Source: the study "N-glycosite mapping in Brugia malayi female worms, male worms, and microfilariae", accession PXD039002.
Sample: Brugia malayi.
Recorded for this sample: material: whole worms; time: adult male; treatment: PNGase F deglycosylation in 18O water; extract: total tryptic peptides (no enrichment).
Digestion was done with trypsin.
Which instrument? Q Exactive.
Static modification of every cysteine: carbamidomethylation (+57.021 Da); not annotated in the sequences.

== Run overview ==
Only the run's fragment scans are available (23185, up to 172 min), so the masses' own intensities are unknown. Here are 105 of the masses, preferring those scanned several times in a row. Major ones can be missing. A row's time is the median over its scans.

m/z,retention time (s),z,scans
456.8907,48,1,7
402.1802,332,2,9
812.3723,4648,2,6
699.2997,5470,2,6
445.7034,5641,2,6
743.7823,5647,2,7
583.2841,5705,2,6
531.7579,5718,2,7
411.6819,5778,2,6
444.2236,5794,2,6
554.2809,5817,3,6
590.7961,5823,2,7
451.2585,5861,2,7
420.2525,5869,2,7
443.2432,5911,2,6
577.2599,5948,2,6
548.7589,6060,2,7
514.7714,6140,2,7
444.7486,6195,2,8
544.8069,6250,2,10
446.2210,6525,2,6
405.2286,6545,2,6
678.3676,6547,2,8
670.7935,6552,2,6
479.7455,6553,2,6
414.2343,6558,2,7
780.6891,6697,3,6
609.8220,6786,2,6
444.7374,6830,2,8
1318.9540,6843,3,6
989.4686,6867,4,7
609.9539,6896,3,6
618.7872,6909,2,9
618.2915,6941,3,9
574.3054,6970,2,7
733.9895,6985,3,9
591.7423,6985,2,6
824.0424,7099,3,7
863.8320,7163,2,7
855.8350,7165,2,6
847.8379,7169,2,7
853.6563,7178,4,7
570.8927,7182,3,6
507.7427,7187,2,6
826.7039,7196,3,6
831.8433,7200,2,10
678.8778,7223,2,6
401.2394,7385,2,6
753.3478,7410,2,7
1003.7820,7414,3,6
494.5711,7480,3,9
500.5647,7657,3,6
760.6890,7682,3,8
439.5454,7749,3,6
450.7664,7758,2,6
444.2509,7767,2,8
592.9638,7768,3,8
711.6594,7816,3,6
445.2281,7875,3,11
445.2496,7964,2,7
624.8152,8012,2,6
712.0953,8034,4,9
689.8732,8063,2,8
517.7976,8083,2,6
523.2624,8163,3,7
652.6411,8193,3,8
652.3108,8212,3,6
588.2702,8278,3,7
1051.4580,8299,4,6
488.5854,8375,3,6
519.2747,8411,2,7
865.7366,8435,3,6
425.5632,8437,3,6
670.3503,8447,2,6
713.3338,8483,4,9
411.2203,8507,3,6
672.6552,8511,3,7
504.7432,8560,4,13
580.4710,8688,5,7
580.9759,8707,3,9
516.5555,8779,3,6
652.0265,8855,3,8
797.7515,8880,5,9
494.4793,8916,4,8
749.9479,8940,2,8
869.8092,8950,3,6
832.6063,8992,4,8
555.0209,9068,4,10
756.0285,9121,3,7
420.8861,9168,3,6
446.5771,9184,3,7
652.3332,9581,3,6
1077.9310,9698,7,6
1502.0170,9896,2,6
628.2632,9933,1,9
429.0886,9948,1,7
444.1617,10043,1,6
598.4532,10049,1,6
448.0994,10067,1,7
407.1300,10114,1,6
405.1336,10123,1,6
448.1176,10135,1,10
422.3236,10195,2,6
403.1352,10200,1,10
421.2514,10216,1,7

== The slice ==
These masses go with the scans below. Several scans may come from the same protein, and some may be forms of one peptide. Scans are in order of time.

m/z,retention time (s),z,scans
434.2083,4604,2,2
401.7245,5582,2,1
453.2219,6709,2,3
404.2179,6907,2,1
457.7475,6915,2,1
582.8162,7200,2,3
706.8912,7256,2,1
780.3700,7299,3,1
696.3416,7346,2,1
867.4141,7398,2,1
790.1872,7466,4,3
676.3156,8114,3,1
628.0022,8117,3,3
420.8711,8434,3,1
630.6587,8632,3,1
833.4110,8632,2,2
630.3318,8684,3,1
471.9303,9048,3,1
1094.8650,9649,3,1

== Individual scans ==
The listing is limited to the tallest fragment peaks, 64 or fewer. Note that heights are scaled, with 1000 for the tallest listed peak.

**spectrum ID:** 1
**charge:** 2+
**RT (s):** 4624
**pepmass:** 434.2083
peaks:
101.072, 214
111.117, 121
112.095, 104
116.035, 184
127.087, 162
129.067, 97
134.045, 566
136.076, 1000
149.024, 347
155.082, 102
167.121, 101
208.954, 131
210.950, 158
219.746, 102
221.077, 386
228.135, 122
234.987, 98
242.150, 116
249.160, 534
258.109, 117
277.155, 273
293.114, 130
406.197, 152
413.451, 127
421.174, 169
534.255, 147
Explained peaks: {"134.045": "y1", "221.077": "y2", "277.155": "b2", "406.197": "b3", "534.255": "b4", "116.035": "y1-H2O", "249.160": "a2", "242.150": "internal QL", "258.109": "internal EQ", "293.114": "internal YE", "421.174": "internal YEQ", "101.072": "immonium Q", "136.076": "immonium Y"}
Possible peptides:
  LYEQLSD (high, 99%)

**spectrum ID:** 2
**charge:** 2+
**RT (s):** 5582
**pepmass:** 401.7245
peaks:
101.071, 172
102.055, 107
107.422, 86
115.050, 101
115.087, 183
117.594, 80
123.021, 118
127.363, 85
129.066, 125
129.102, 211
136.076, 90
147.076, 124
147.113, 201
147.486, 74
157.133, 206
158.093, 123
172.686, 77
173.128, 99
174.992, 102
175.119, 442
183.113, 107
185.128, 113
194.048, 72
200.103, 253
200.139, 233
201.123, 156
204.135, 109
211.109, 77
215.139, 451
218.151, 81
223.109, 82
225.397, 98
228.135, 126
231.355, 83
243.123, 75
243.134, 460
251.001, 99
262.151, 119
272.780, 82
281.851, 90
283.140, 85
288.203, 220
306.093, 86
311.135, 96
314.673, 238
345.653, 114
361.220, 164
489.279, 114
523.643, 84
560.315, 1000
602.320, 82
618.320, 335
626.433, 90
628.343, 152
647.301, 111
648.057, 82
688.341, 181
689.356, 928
Explained peaks: {"175.119": "y1", "262.151": "y2", "361.220": "y3", "489.279": "y4", "560.315": "y5", "689.356": "y6", "243.134": "b2", "158.093": "y1-NH3", "215.139": "a2", "101.071": "immonium Q", "102.055": "immonium E"}
Possible peptides:
  IEAQVSR (high, 99%)

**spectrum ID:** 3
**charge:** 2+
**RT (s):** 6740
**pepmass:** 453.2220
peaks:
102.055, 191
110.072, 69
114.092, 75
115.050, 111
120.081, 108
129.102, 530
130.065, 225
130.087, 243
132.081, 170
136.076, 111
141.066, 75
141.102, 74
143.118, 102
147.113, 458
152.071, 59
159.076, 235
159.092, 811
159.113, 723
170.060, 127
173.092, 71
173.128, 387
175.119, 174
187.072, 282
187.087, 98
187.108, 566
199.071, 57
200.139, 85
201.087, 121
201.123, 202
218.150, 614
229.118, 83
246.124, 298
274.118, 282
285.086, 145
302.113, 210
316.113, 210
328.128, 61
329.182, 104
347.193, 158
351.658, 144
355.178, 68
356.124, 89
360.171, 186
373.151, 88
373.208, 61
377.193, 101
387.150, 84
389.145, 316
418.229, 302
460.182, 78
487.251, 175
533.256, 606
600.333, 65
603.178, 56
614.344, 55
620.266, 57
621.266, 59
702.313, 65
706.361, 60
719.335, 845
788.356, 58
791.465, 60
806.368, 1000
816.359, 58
Explained peaks: {"147.113": "y1", "218.150": "y2", "347.193": "y3", "418.229": "y4", "533.256": "y5", "719.335": "y6", "360.171": "y6++", "806.368": "y7", "187.108": "b2", "129.102": "y1-H2O", "130.087": "y1-NH3", "200.139": "y2-H2O", "201.123": "y2-NH3", "329.182": "y3-H2O", "702.313": "y6-NH3", "351.658": "y6-NH3++", "788.356": "y7-H2O", "355.178": "b3-H2O", "159.113": "a2", "159.076": "internal DA-CO", "173.092": "internal AE-CO", "187.072": "internal DA", "201.087": "internal AE", "246.124": "internal SW-CO", "274.118": "internal SW", "302.113": "internal WD", "316.113": "internal DAE", "373.151": "internal WDA", "387.150": "internal DAEA", "389.145": "internal SWD", "460.182": "internal SWDA", "102.055": "immonium E", "159.092": "immonium W"}
Possible peptides:
  VSWDAEAK (high, 99%)

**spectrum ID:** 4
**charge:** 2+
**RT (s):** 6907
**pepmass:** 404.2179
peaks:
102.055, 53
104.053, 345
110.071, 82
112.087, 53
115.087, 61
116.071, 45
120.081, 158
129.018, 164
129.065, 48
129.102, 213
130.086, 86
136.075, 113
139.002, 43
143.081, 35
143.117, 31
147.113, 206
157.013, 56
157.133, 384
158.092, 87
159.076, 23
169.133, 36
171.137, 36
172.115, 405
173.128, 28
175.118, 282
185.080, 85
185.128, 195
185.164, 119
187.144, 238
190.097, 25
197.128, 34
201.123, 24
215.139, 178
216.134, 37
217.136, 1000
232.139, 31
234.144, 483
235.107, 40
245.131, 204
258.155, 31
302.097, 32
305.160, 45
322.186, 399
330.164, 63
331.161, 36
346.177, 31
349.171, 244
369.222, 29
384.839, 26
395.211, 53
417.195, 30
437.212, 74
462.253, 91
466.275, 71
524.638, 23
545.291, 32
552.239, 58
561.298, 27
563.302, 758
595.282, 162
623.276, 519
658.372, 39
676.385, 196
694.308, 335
Explained peaks: {"147.113": "y1", "234.144": "y2", "349.171": "y3", "462.253": "y4", "563.302": "y5", "676.385": "y6", "245.131": "b2", "346.177": "b3", "129.102": "y1-H2O", "130.086": "y1-NH3", "216.134": "y2-H2O", "331.161": "y3-H2O", "545.291": "y5-H2O", "658.372": "y6-H2O", "217.136": "a2", "395.211": "prec-H2O++", "187.144": "internal IT-CO", "197.128": "internal IT-H2O", "215.139": "internal IT", "330.164": "internal TID", "417.195": "internal TIDS", "104.053": "immonium M"}
Possible peptides:
  MITIDSK (high, 99%)
Likely also present: LAADDFR (2+, m/z 404.20): y1 175.118, b2 185.128, y2 322.186, y3 437.212, y4 552.239, y5 623.276, y6 694.308

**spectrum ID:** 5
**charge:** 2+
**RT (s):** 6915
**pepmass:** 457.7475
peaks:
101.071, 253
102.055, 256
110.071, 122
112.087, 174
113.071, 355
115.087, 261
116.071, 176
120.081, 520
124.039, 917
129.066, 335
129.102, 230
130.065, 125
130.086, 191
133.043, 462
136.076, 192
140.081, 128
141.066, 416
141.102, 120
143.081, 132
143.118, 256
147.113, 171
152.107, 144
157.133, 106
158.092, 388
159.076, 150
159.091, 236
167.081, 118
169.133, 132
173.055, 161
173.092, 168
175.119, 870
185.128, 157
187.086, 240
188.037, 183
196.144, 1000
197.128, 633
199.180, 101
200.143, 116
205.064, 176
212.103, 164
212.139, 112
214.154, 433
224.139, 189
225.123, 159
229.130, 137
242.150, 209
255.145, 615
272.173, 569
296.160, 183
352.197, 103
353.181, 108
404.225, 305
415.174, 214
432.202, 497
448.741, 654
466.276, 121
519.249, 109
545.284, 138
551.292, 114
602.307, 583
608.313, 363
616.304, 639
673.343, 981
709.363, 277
Explained peaks: {"175.119": "y1", "272.173": "y2", "432.202": "y3", "545.284": "y4", "602.307": "y5", "673.343": "y6", "242.150": "b2", "158.092": "y1-NH3", "255.145": "y2-NH3", "415.174": "y3-NH3", "224.139": "b2-H2O", "225.123": "b2-NH3", "296.160": "b3-NH3", "352.197": "b4-H2O", "353.181": "b4-NH3", "101.071": "a1", "214.154": "a2", "448.741": "prec-H2O++", "112.087": "immonium R-NH3", "133.043": "immonium C(cam)"}
Possible peptides:
  QLAGICPR (high, 99%)
Likely also present: GM[Oxidation]TGFGTAR (2+, m/z 457.21): b2 205.064, y4 404.225, y5 551.292, y6 608.313, y7 709.363

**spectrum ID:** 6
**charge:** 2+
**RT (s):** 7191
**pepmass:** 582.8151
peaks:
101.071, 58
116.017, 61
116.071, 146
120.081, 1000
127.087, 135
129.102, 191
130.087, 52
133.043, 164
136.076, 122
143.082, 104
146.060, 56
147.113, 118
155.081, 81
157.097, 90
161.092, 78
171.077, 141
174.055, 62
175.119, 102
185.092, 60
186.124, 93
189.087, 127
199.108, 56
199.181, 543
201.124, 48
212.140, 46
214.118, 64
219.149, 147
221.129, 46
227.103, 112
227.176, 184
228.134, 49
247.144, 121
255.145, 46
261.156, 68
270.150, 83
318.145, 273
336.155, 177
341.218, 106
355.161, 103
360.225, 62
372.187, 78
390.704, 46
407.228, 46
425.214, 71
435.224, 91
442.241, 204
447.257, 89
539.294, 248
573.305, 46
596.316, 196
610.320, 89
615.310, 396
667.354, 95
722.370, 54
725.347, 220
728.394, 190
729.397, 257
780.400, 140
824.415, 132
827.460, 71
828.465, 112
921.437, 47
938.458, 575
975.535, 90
Explained peaks: {"147.113": "y1", "360.225": "y4", "447.257": "y5", "610.320": "y6", "725.347": "y7", "824.415": "y8", "938.458": "y9", "227.176": "b2", "341.218": "b3", "129.102": "y1-H2O", "130.087": "y1-NH3", "921.437": "y9-NH3", "199.181": "a2", "214.118": "internal GGV", "136.076": "immonium Y"}
Possible peptides:
  LINVDYSGGVK (high, 99%)
Likely also present: STFVLPEQNK (2+, m/z 581.81): b2 189.087, y2 261.156, b3 336.155, b4 435.224, y5 615.310, y6 728.394, y7 827.460

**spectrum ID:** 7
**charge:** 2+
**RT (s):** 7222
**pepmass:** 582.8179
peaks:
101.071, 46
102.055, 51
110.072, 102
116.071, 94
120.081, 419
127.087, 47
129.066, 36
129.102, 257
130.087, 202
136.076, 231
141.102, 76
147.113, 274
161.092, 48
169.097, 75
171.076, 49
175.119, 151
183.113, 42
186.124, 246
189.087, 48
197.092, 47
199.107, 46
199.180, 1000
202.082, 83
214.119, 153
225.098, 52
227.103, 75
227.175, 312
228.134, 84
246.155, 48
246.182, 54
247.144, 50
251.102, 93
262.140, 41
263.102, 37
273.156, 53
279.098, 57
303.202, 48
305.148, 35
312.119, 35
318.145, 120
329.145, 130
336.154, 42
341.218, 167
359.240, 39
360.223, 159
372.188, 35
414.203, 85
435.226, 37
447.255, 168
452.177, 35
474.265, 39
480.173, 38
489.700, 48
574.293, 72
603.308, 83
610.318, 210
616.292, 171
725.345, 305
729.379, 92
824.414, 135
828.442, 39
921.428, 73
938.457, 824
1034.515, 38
The same precursor as scan 6. The peaks in common include scan 6's b3, y1, y4, y5, y6, y7, y8 and y9.
Explained peaks: {"147.113": "y1", "246.182": "y2", "303.202": "y3", "360.223": "y4", "447.255": "y5", "610.318": "y6", "725.345": "y7", "824.414": "y8", "938.457": "y9", "227.175": "b2", "341.218": "b3", "129.102": "y1-H2O", "130.087": "y1-NH3", "921.428": "y9-NH3", "1034.515": "y10-NH3", "199.180": "a2", "186.124": "internal NV-CO", "202.082": "internal SGG", "214.119": "internal NV", "228.134": "internal IN", "251.102": "internal YS", "279.098": "internal DY", "329.145": "internal NVD", "136.076": "immonium Y"}
Possible peptides:
  LINVDYSGGVK (high, 99%)

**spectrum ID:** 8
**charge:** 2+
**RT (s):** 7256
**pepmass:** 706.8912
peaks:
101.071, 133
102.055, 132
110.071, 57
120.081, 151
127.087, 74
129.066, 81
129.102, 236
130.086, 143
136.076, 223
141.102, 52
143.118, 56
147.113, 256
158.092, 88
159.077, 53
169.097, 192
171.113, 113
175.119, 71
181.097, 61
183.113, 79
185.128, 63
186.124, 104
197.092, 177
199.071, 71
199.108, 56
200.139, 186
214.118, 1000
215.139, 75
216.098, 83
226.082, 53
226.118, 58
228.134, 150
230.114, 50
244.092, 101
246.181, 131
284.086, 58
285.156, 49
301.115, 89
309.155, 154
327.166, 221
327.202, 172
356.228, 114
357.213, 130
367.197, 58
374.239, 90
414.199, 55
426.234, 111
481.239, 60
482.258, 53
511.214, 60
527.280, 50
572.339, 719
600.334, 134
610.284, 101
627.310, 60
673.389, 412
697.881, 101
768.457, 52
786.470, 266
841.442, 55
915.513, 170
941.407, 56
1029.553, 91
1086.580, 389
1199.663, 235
Explained peaks: {"147.113": "y1", "246.181": "y2", "374.239": "y3", "572.339": "y5", "673.389": "y6", "786.470": "y7", "915.513": "y8", "1029.553": "y9", "1086.580": "y10", "1199.663": "y11", "600.334": "y11++", "214.118": "b2", "327.202": "b3", "627.310": "b6", "841.442": "b8", "129.102": "y1-H2O", "130.086": "y1-NH3", "356.228": "y3-H2O", "357.213": "y3-NH3", "768.457": "y7-H2O", "197.092": "b2-NH3", "367.197": "b4-NH3", "481.239": "b5-NH3", "610.284": "b6-NH3", "186.124": "a2", "697.881": "prec-H2O++", "143.118": "internal LG-CO", "171.113": "internal LG", "181.097": "internal TP-H2O", "199.108": "internal TP", "200.139": "internal NL-CO", "215.139": "internal LT", "216.098": "internal NE-CO", "226.082": "internal NE-H2O", "228.134": "internal NL", "230.114": "internal TQ", "244.092": "internal NE", "285.156": "internal NLG", "301.115": "internal GNE", "309.155": "internal PTQ-H2O", "327.166": "internal PTQ", "414.199": "internal LGNE", "426.234": "internal PTQV", "101.071": "immonium Q", "102.055": "immonium E"}
Possible peptides:
  VNLGNELTPTQVK (high, 99%)

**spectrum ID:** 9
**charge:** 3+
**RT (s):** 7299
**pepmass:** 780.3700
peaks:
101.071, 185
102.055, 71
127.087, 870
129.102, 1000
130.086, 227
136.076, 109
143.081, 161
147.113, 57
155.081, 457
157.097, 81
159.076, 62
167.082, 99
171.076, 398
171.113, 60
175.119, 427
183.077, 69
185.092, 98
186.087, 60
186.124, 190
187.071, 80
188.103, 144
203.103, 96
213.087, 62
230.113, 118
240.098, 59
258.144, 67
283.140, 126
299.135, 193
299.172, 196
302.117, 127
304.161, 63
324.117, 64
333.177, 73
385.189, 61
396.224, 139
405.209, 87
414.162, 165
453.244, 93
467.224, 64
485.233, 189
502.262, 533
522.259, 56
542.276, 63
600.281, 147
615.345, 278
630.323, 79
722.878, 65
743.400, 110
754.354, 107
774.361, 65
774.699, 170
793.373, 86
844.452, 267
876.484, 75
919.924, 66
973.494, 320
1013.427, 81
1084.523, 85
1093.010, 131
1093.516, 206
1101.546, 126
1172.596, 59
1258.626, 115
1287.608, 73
Explained peaks: no ion series assigned
Possible peptides: not identified

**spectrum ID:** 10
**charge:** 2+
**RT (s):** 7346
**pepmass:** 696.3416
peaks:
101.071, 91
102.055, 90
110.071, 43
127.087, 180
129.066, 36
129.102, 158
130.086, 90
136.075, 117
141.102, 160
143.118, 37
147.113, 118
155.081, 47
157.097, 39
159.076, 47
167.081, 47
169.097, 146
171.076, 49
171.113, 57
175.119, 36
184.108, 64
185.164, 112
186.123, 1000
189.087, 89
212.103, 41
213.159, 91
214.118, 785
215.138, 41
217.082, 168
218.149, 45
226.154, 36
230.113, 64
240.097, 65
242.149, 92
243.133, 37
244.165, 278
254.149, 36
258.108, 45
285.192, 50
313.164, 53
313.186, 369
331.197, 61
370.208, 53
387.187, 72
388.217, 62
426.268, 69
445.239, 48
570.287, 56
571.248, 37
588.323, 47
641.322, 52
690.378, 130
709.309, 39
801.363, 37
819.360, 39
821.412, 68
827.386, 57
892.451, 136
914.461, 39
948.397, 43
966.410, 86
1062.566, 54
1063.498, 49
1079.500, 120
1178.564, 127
Explained peaks: no ion series assigned
Possible peptides: no peptide assigned

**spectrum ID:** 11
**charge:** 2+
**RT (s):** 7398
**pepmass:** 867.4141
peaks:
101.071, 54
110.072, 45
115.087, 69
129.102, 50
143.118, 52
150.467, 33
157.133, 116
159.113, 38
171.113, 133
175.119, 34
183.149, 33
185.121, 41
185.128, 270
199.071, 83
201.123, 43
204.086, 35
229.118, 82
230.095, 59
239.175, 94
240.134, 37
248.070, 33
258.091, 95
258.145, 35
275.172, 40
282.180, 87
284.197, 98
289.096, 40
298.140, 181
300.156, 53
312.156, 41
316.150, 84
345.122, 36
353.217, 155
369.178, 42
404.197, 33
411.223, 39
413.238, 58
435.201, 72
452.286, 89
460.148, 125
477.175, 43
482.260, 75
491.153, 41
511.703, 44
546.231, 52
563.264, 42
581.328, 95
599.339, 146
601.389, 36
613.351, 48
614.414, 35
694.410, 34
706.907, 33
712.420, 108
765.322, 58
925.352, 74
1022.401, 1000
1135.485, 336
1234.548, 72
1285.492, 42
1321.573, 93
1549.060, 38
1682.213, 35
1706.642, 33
Explained peaks: {"275.172": "y2", "435.201": "y3", "563.264": "y4", "765.322": "y6", "925.352": "y7", "1022.401": "y8", "511.703": "y8++", "1135.485": "y9", "1234.548": "y10", "1321.573": "y11", "185.128": "b2", "284.197": "b3", "413.238": "b4", "599.339": "b6", "712.420": "b7", "129.102": "y1-H2O", "258.145": "y2-NH3", "546.231": "y4-NH3", "482.260": "b5-H2O", "581.328": "b6-H2O", "694.410": "b7-H2O", "157.133": "a2", "143.118": "internal AV-CO", "171.113": "internal AV", "201.123": "internal VE-CO", "229.118": "internal VE", "230.095": "internal PC-CO", "248.070": "internal CS", "258.091": "internal PC", "289.096": "internal QC", "298.140": "internal VES-H2O", "300.156": "internal AVE", "316.150": "internal VES", "345.122": "internal PCS", "460.148": "internal PCSD", "491.153": "internal CSDQ", "101.071": "immonium Q"}
Possible peptides:
  LAVESVLPCSDQCQK (high, 99%)

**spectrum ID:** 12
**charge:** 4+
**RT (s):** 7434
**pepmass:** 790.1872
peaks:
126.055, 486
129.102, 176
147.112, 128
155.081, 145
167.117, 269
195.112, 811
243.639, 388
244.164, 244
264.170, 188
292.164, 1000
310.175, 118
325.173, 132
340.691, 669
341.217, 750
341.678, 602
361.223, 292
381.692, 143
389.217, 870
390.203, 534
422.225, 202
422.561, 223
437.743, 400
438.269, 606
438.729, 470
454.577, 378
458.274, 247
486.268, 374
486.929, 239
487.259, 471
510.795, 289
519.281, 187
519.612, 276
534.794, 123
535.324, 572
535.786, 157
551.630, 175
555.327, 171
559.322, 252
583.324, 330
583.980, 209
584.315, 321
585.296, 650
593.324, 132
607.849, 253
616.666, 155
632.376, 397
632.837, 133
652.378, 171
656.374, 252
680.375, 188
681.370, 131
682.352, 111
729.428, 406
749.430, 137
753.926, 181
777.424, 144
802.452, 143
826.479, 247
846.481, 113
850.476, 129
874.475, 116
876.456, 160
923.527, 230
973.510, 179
Explained peaks: {"147.112": "y1", "244.164": "y2", "341.217": "y3", "438.269": "y4", "535.324": "y5", "632.376": "y6", "729.428": "y7", "826.479": "y8", "923.527": "y9", "510.795": "y10++", "559.322": "y11++", "607.849": "y12++", "656.374": "y13++", "850.476": "y17++", "585.296": "b5", "682.352": "b6", "341.678": "b6++", "390.203": "b7++", "876.456": "b8", "438.729": "b8++", "973.510": "b9", "487.259": "b9++", "535.786": "b10++", "584.315": "b11++", "632.837": "b12++", "681.370": "b13++", "129.102": "y1-H2O", "381.692": "b7-NH3++", "167.117": "internal PP-CO", "195.112": "internal PP", "292.164": "internal PPP", "389.217": "internal PPPP", "486.268": "internal PPPPP", "583.324": "internal PPPPPP"}
Possible peptides:
  KQEQAPPPPPPPPPPPPPPPPPPPPPPPPPK (high, 99%)

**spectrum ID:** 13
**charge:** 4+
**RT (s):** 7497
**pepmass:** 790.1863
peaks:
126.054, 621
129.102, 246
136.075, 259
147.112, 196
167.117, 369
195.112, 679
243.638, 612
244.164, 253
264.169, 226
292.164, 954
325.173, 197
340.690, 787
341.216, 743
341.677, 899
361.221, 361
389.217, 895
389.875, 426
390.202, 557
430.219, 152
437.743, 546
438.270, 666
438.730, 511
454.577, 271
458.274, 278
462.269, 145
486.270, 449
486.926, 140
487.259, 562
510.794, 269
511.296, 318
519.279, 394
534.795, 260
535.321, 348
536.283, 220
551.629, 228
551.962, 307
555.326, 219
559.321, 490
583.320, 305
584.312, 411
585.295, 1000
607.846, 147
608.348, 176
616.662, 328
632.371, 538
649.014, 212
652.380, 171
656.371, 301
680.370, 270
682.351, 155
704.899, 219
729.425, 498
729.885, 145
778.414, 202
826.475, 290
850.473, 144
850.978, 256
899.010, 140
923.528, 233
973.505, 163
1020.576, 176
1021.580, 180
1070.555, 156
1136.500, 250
The same precursor as scan 12. The peaks in common include that scan's y7, y8, y9, y10++, y11++, y12++, y13++ and y17++.
Explained peaks: {"147.112": "y1", "244.164": "y2", "341.216": "y3", "438.270": "y4", "535.321": "y5", "632.371": "y6", "729.425": "y7", "826.475": "y8", "923.528": "y9", "462.269": "y9++", "1020.576": "y10", "510.794": "y10++", "559.321": "y11++", "607.846": "y12++", "656.371": "y13++", "704.899": "y14++", "850.473": "y17++", "899.010": "y18++", "585.295": "b5", "682.351": "b6", "341.677": "b6++", "390.202": "b7++", "438.730": "b8++", "973.505": "b9", "487.259": "b9++", "1070.555": "b10", "584.312": "b11++", "729.885": "b14++", "778.414": "b15++", "129.102": "y1-H2O", "430.219": "b8-NH3++", "167.117": "internal PP-CO", "195.112": "internal PP", "292.164": "internal PPP", "389.217": "internal PPPP", "486.270": "internal PPPPP", "583.320": "internal PPPPPP", "511.296": "y10++ iso1", "608.348": "y12++ iso1", "850.978": "y17++ iso1", "1021.580": "y10 iso1"}
Possible peptides:
  KQEQAPPPPPPPPPPPPPPPPPPPPPPPPPK (high, 99%)

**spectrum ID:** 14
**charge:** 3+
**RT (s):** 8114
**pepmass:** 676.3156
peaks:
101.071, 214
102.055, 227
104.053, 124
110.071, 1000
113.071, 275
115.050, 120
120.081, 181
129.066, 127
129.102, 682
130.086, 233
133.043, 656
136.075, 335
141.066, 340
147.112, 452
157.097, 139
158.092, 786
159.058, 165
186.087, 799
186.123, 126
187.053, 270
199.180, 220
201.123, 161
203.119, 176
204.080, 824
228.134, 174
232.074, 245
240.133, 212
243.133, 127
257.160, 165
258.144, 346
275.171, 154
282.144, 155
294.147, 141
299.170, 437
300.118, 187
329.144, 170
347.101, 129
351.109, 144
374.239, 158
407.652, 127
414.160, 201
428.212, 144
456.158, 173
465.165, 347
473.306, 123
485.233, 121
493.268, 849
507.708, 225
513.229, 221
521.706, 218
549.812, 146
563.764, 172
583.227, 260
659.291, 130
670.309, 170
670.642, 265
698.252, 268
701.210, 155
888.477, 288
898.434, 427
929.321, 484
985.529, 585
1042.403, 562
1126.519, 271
Explained peaks: {"147.112": "y1", "275.171": "y2", "374.239": "y3", "473.306": "y4", "888.477": "y8", "985.529": "y9", "493.268": "y9++", "549.812": "y10++", "898.434": "y16++", "232.074": "b2", "347.101": "b3", "701.210": "b6", "351.109": "b6++", "407.652": "b7++", "929.321": "b8", "465.165": "b8++", "1042.403": "b9", "521.706": "b9++", "129.102": "y1-H2O", "130.086": "y1-NH3", "257.160": "y2-H2O", "258.144": "y2-NH3", "456.158": "b8-H2O++", "133.043": "a1", "204.080": "a2", "670.309": "prec-H2O+++", "670.642": "prec-NH3+++", "228.134": "internal VQ", "300.118": "internal PSD", "329.144": "internal DNV", "414.160": "internal PSDN", "428.212": "internal DNVV", "513.229": "internal PSDNV", "101.071": "immonium Q", "110.071": "immonium H"}
Possible peptides:
  CADGCHLDLPSDNVVVQK (high, 99%)

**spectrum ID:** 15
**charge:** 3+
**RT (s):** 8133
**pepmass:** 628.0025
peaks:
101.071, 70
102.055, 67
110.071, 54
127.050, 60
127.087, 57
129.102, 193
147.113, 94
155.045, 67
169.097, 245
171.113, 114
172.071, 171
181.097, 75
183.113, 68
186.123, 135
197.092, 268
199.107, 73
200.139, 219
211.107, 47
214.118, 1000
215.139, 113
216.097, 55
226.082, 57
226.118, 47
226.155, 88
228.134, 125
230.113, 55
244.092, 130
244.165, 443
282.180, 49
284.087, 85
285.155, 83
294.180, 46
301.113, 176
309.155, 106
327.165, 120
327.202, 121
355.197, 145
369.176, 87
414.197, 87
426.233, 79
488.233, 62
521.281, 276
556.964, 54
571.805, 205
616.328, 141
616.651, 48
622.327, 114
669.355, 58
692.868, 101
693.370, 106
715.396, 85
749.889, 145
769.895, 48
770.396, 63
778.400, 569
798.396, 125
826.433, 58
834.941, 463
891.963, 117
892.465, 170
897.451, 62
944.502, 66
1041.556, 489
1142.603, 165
Compared with scan 8, this peptide measures about 469.22 Da heavier. The peaks in common include that scan's b2, b3 and y1. Shifted by that mass, divided by the ion's charge: that scan's y2 to 715.396 (y6 here), y5 to 1041.556 (y9 here), y6 to 1142.603 (y10 here), y11++ to 834.941 (y15++ here).
Explained peaks: {"147.113": "y1", "244.165": "y2", "488.233": "y4", "616.328": "y5", "715.396": "y6", "944.502": "y8", "1041.556": "y9", "521.281": "y9++", "1142.603": "y10", "571.805": "y10++", "692.868": "y12++", "749.889": "y13++", "778.400": "y14++", "834.941": "y15++", "556.964": "y15+++", "891.963": "y16++", "214.118": "b2", "327.202": "b3", "129.102": "y1-H2O", "226.155": "y2-H2O", "355.197": "y3-H2O", "826.433": "y7-NH3", "197.092": "b2-NH3", "186.123": "a2", "622.327": "prec-NH3+++", "171.113": "internal LG", "172.071": "internal GN", "181.097": "internal TP-H2O", "199.107": "internal TP", "200.139": "internal NL-CO", "215.139": "internal LT", "216.097": "internal NE-CO", "226.082": "internal NE-H2O", "228.134": "internal NL", "230.113": "internal TQ", "244.092": "internal NE", "285.155": "internal NLG", "301.113": "internal GNE", "309.155": "internal PTQ-H2O", "327.165": "internal PTQ", "414.197": "internal LGNE", "426.233": "internal PTQV", "669.355": "internal PTQVKD", "101.071": "immonium Q", "102.055": "immonium E", "693.370": "y12++ iso1", "892.465": "y16++ iso1"}
Possible peptides:
  VNLGNELTPTQVKDEPK (high, 99%)

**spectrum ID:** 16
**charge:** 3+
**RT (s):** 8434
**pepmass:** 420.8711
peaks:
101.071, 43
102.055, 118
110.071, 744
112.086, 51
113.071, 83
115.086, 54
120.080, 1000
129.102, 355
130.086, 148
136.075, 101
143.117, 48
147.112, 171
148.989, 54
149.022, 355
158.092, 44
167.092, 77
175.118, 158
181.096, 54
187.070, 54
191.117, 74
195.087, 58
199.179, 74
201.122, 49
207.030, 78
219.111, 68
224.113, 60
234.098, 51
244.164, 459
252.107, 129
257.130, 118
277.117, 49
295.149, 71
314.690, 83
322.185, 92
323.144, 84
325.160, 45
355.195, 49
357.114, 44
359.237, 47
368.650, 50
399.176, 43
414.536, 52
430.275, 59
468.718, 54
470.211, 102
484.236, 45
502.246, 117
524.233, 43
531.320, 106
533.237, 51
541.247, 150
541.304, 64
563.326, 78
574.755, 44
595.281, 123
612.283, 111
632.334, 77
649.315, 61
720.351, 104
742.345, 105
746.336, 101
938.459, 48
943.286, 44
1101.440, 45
Explained peaks: {"147.112": "y1", "244.164": "y2", "502.246": "y4", "649.315": "y5", "325.160": "y5++", "720.351": "y6", "938.459": "y8", "595.281": "y11++", "323.144": "b4", "470.211": "b5", "541.247": "b6", "612.283": "b7", "129.102": "y1-H2O", "130.086": "y1-NH3", "355.195": "y3-H2O", "484.236": "y4-H2O", "101.071": "a2", "158.092": "a3", "295.149": "a4", "167.092": "internal GH-CO", "191.117": "internal FA-CO", "195.087": "internal GH", "219.111": "internal FA", "252.107": "internal GGH", "277.117": "internal FE", "399.176": "internal GGHF", "102.055": "immonium E", "110.071": "immonium H", "120.080": "immonium F"}
Possible peptides:
  AGGHFAAFEEPK (high, 99%)

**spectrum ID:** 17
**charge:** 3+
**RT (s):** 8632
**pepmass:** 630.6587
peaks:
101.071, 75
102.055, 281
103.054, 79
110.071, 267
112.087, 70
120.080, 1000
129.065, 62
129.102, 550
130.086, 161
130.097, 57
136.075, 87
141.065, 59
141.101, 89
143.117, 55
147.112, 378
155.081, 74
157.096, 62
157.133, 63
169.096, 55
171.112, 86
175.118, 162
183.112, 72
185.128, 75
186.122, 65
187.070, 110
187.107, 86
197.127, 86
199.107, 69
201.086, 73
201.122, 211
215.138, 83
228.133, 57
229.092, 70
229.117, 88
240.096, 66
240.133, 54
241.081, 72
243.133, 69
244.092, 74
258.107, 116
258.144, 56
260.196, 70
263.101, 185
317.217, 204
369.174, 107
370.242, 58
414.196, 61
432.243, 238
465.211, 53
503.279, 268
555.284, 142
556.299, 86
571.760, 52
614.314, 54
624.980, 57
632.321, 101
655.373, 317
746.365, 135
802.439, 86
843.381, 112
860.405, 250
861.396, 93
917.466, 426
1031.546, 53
Explained peaks: {"147.112": "y1", "260.196": "y2", "317.217": "y3", "432.243": "y4", "503.279": "y5", "632.321": "y6", "746.365": "y7", "860.405": "y8", "370.242": "b3", "655.373": "b6", "802.439": "b7", "917.466": "b8", "129.102": "y1-H2O", "130.086": "y1-NH3", "614.314": "y6-H2O", "843.381": "y8-NH3", "624.980": "prec-NH3+++", "143.117": "internal GI-CO", "157.096": "internal GV", "171.112": "internal GI", "187.070": "internal EG", "201.086": "internal EA", "201.122": "internal DI-CO", "228.133": "internal IN", "229.092": "internal NN", "229.117": "internal DI", "240.096": "internal QE-H2O", "244.092": "internal NE", "258.107": "internal QE", "263.101": "internal FD", "414.196": "internal QEGV", "101.071": "immonium Q", "102.055": "immonium E", "120.080": "immonium F"}
Possible peptides:
  KIQEGVFDINNEAN[Deamidated]GIK (high, 99%)

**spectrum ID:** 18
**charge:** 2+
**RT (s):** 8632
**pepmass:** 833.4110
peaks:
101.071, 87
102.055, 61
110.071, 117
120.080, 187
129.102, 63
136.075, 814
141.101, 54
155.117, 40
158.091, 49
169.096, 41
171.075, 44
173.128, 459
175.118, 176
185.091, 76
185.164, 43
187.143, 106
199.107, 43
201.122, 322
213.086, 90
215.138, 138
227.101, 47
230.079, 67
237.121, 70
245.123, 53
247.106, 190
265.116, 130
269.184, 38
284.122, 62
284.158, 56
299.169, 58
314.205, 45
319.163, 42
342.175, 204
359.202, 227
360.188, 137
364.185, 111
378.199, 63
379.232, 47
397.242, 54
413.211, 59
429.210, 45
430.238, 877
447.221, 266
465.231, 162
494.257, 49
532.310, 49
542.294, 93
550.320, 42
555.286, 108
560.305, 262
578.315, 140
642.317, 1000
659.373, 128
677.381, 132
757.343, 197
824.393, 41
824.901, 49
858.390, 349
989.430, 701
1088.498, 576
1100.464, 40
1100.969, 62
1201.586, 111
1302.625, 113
Explained peaks: {"175.118": "y1", "359.202": "y3", "430.238": "y4", "642.317": "y6", "757.343": "y7", "858.390": "y8", "989.430": "y9", "1088.498": "y10", "1201.586": "y11", "1302.625": "y12", "201.122": "b2", "364.185": "b3", "465.231": "b4", "578.315": "b5", "677.381": "b6", "158.091": "y1-NH3", "245.123": "y2-NH3", "342.175": "y3-NH3", "413.211": "y4-NH3", "447.221": "b4-H2O", "560.305": "b5-H2O", "659.373": "b6-H2O", "173.128": "a2", "550.320": "a5", "824.393": "prec-H2O++", "141.101": "internal AP-CO", "169.096": "internal AP", "185.091": "internal PS", "187.143": "internal TL-CO", "213.086": "internal DP", "215.138": "internal TL", "237.121": "internal YT-CO", "247.106": "internal YT-H2O", "265.116": "internal YT", "284.122": "internal PDA", "314.205": "internal TLV", "360.188": "internal LYT-H2O", "378.199": "internal LYT", "136.075": "immonium Y", "824.901": "prec-H2O++ iso1"}
Possible peptides:
  SLYTLVMTDPDAPSR (high, 99%)

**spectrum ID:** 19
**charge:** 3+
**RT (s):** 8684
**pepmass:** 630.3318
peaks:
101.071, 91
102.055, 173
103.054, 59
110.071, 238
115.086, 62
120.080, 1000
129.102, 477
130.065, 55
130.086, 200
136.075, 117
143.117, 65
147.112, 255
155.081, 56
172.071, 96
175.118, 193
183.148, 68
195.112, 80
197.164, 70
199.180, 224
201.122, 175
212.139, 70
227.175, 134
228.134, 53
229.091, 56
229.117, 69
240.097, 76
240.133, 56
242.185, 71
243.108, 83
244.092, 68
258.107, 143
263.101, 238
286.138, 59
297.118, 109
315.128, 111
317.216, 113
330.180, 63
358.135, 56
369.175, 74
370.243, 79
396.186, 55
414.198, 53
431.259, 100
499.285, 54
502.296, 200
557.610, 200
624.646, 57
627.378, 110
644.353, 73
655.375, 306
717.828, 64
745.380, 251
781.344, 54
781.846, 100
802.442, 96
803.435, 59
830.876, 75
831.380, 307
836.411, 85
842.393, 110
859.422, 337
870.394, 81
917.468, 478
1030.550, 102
Compared with scan 17, this peptide measures about 0.98 Da lighter. The peaks in common include scan 17's b3, b6, b7, b8, y1 and y3. Moved by the same mass: scan 17's y4 to 431.259, y5 to 502.296, y7 to 745.380, y8 to 859.422.
Explained peaks: {"147.112": "y1", "317.216": "y3", "431.259": "y4", "502.296": "y5", "745.380": "y7", "859.422": "y8", "242.185": "b2", "370.243": "b3", "499.285": "b4", "655.375": "b6", "802.442": "b7", "917.468": "b8", "1030.550": "b9", "129.102": "y1-H2O", "130.086": "y1-NH3", "842.393": "y8-NH3", "627.378": "a6", "624.646": "prec-NH3+++", "172.071": "internal NG", "201.122": "internal DI-CO", "228.134": "internal IN", "229.091": "internal NN", "229.117": "internal DI", "240.097": "internal QE-H2O", "243.108": "internal ANG", "244.092": "internal NE", "258.107": "internal QE", "263.101": "internal FD", "286.138": "internal EGV", "297.118": "internal QEG-H2O", "315.128": "internal QEG", "358.135": "internal NNE", "414.198": "internal QEGV", "101.071": "immonium Q", "102.055": "immonium E", "120.080": "immonium F"}
Possible peptides:
  KIQEGVFDINNEANGIK (high, 99%)

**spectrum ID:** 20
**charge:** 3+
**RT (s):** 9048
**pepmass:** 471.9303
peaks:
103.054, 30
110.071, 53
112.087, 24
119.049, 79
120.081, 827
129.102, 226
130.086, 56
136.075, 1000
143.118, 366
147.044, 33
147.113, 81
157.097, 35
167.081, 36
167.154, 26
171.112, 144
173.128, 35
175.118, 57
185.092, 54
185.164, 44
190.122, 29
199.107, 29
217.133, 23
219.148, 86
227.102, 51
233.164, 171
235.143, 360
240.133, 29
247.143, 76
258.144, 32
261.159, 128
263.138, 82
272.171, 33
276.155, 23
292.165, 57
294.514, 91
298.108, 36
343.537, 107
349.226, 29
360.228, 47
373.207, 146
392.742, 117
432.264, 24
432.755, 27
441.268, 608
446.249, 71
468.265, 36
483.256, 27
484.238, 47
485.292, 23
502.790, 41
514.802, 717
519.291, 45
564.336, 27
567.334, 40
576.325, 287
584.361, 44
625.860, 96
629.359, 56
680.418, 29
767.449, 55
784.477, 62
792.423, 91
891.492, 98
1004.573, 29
Explained peaks: {"147.113": "y1", "276.155": "y2", "373.207": "y3", "629.359": "y5", "792.423": "y6", "891.492": "y7", "446.249": "y7++", "1004.573": "y8", "502.790": "y8++", "576.325": "y9++", "625.860": "y10++", "263.138": "b2", "129.102": "y1-H2O", "130.086": "y1-NH3", "258.144": "y2-H2O", "483.256": "y4-H2O", "484.238": "y4-NH3", "235.143": "a2", "199.107": "internal PE-CO", "219.148": "internal VF-CO", "227.102": "internal PE", "233.164": "internal FL-CO", "247.143": "internal VF", "261.159": "internal FL", "292.165": "internal YK", "360.228": "internal VFL", "519.291": "internal VYKQ", "120.081": "immonium F", "136.075": "immonium Y"}
Possible peptides:
  YVFLVYKQPEK (high, 99%)

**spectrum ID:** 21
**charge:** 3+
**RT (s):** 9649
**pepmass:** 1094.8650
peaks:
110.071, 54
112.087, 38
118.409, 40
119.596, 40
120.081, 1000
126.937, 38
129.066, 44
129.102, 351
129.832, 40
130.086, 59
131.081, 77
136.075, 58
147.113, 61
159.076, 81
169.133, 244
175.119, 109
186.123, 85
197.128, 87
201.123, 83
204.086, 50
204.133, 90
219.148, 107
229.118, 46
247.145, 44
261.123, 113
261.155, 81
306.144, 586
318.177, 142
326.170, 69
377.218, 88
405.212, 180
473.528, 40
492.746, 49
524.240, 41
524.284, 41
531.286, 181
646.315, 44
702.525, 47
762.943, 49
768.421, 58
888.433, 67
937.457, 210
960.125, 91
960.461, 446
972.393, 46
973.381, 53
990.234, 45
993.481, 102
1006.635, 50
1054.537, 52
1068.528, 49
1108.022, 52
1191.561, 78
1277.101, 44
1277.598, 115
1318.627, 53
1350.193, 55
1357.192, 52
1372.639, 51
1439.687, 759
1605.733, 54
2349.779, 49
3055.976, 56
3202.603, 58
Explained peaks: {"147.113": "y1", "204.133": "y2", "261.155": "y3", "131.081": "y3++", "318.177": "y4", "973.381": "y9", "1277.101": "y25++", "1439.687": "y28++", "159.076": "b2", "306.144": "b3", "405.212": "b4", "129.102": "y1-H2O", "130.086": "y1-NH3", "186.123": "y2-H2O", "377.218": "a4", "169.133": "internal VP-CO", "197.128": "internal VP", "201.123": "internal VE-CO", "219.148": "internal FV-CO", "229.118": "internal VE", "247.145": "internal FV", "326.170": "internal PVE", "112.087": "immonium R-NH3", "120.081": "immonium F", "136.075": "immonium Y", "1277.598": "y25++ iso1"}
Possible peptides:
  SAFVPVEATGGLGTRPAELDIDIDDDYFGGGK (fairly high, 90%)

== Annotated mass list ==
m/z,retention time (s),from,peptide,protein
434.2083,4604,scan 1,LYEQLSD,"Bm3952, isoform b (A0A0H5SCA5)"
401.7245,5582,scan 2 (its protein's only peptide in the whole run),IEAQVSR,bma-gpc-1 (rests on one peptide)
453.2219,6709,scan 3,VSWDAEAK,"Bm3952, isoform b (A0A0H5SCA5)"
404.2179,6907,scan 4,MITIDSK,Bma-unc-108
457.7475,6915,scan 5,QLAGICPR,24 kDa secreted protein (O76497)
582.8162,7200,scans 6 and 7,LINVDYSGGVK,"Bm3952, isoform b (A0A0H5SCA5)"
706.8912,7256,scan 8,VNLGNELTPTQVK,"Bm3952, isoform b (A0A0H5SCA5)"
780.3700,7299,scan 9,unlabelled,-
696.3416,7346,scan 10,unlabelled,-
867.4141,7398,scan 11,LAVESVLPCSDQCQK,24 kDa secreted protein (O76497)
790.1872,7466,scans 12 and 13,KQEQAPPPPPPPPPPPPPPPPPPPPPPPPPK,Bm6563 (A0A4E9F1V4)
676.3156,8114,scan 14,CADGCHLDLPSDNVVVQK,24 kDa secreted protein (O76497)
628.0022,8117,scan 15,VNLGNELTPTQVKDEPK,"Bm3952, isoform b (A0A0H5SCA5)"
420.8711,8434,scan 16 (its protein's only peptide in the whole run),AGGHFAAFEEPK,Epoxide hydrolase (A0A0I9NBD4) (rests on one peptide)
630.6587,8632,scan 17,KIQEGVFDINNEAN[Deamidated]GIK,Bma-unc-108
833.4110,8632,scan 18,SLYTLVMTDPDAPSR,"Bm3952, isoform b (A0A0H5SCA5)"
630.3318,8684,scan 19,KIQEGVFDINNEANGIK,Bma-unc-108
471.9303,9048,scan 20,YVFLVYKQPEK,"Bm3952, isoform b (A0A0H5SCA5)"
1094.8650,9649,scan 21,SAFVPVEATGGLGTRPAELDIDIDDDYFGGGK,Bm6563 (A0A4E9F1V4)

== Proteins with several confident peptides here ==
- Scans 1, 3, 6, 7, 8, 15, 18 and 20: 7 peptides of Bm3952, isoform b (Bm1_41005, A0A0H5SCA5). These scans cover residues 69-119, 163-173 and 224-230 of its 230 residues.
- Scans 4, 17 and 19: 2 peptides of BMA-UNC-108 (Bma-unc-108, A0A0J9Y4F1). These scans cover residues 47-53 and 170-186 of its 212 residues.
- Scans 5, 11 and 14: 3 peptides of 24 kDa secreted protein (O76497). These scans cover residues 37-51, 151-168 and 197-204 of its 211 residues.
- Scans 12, 13 and 21: 2 peptides of Bm6563 (Bm6563, A0A4E9F1V4). These scans cover residues 5-67 of its 93 residues.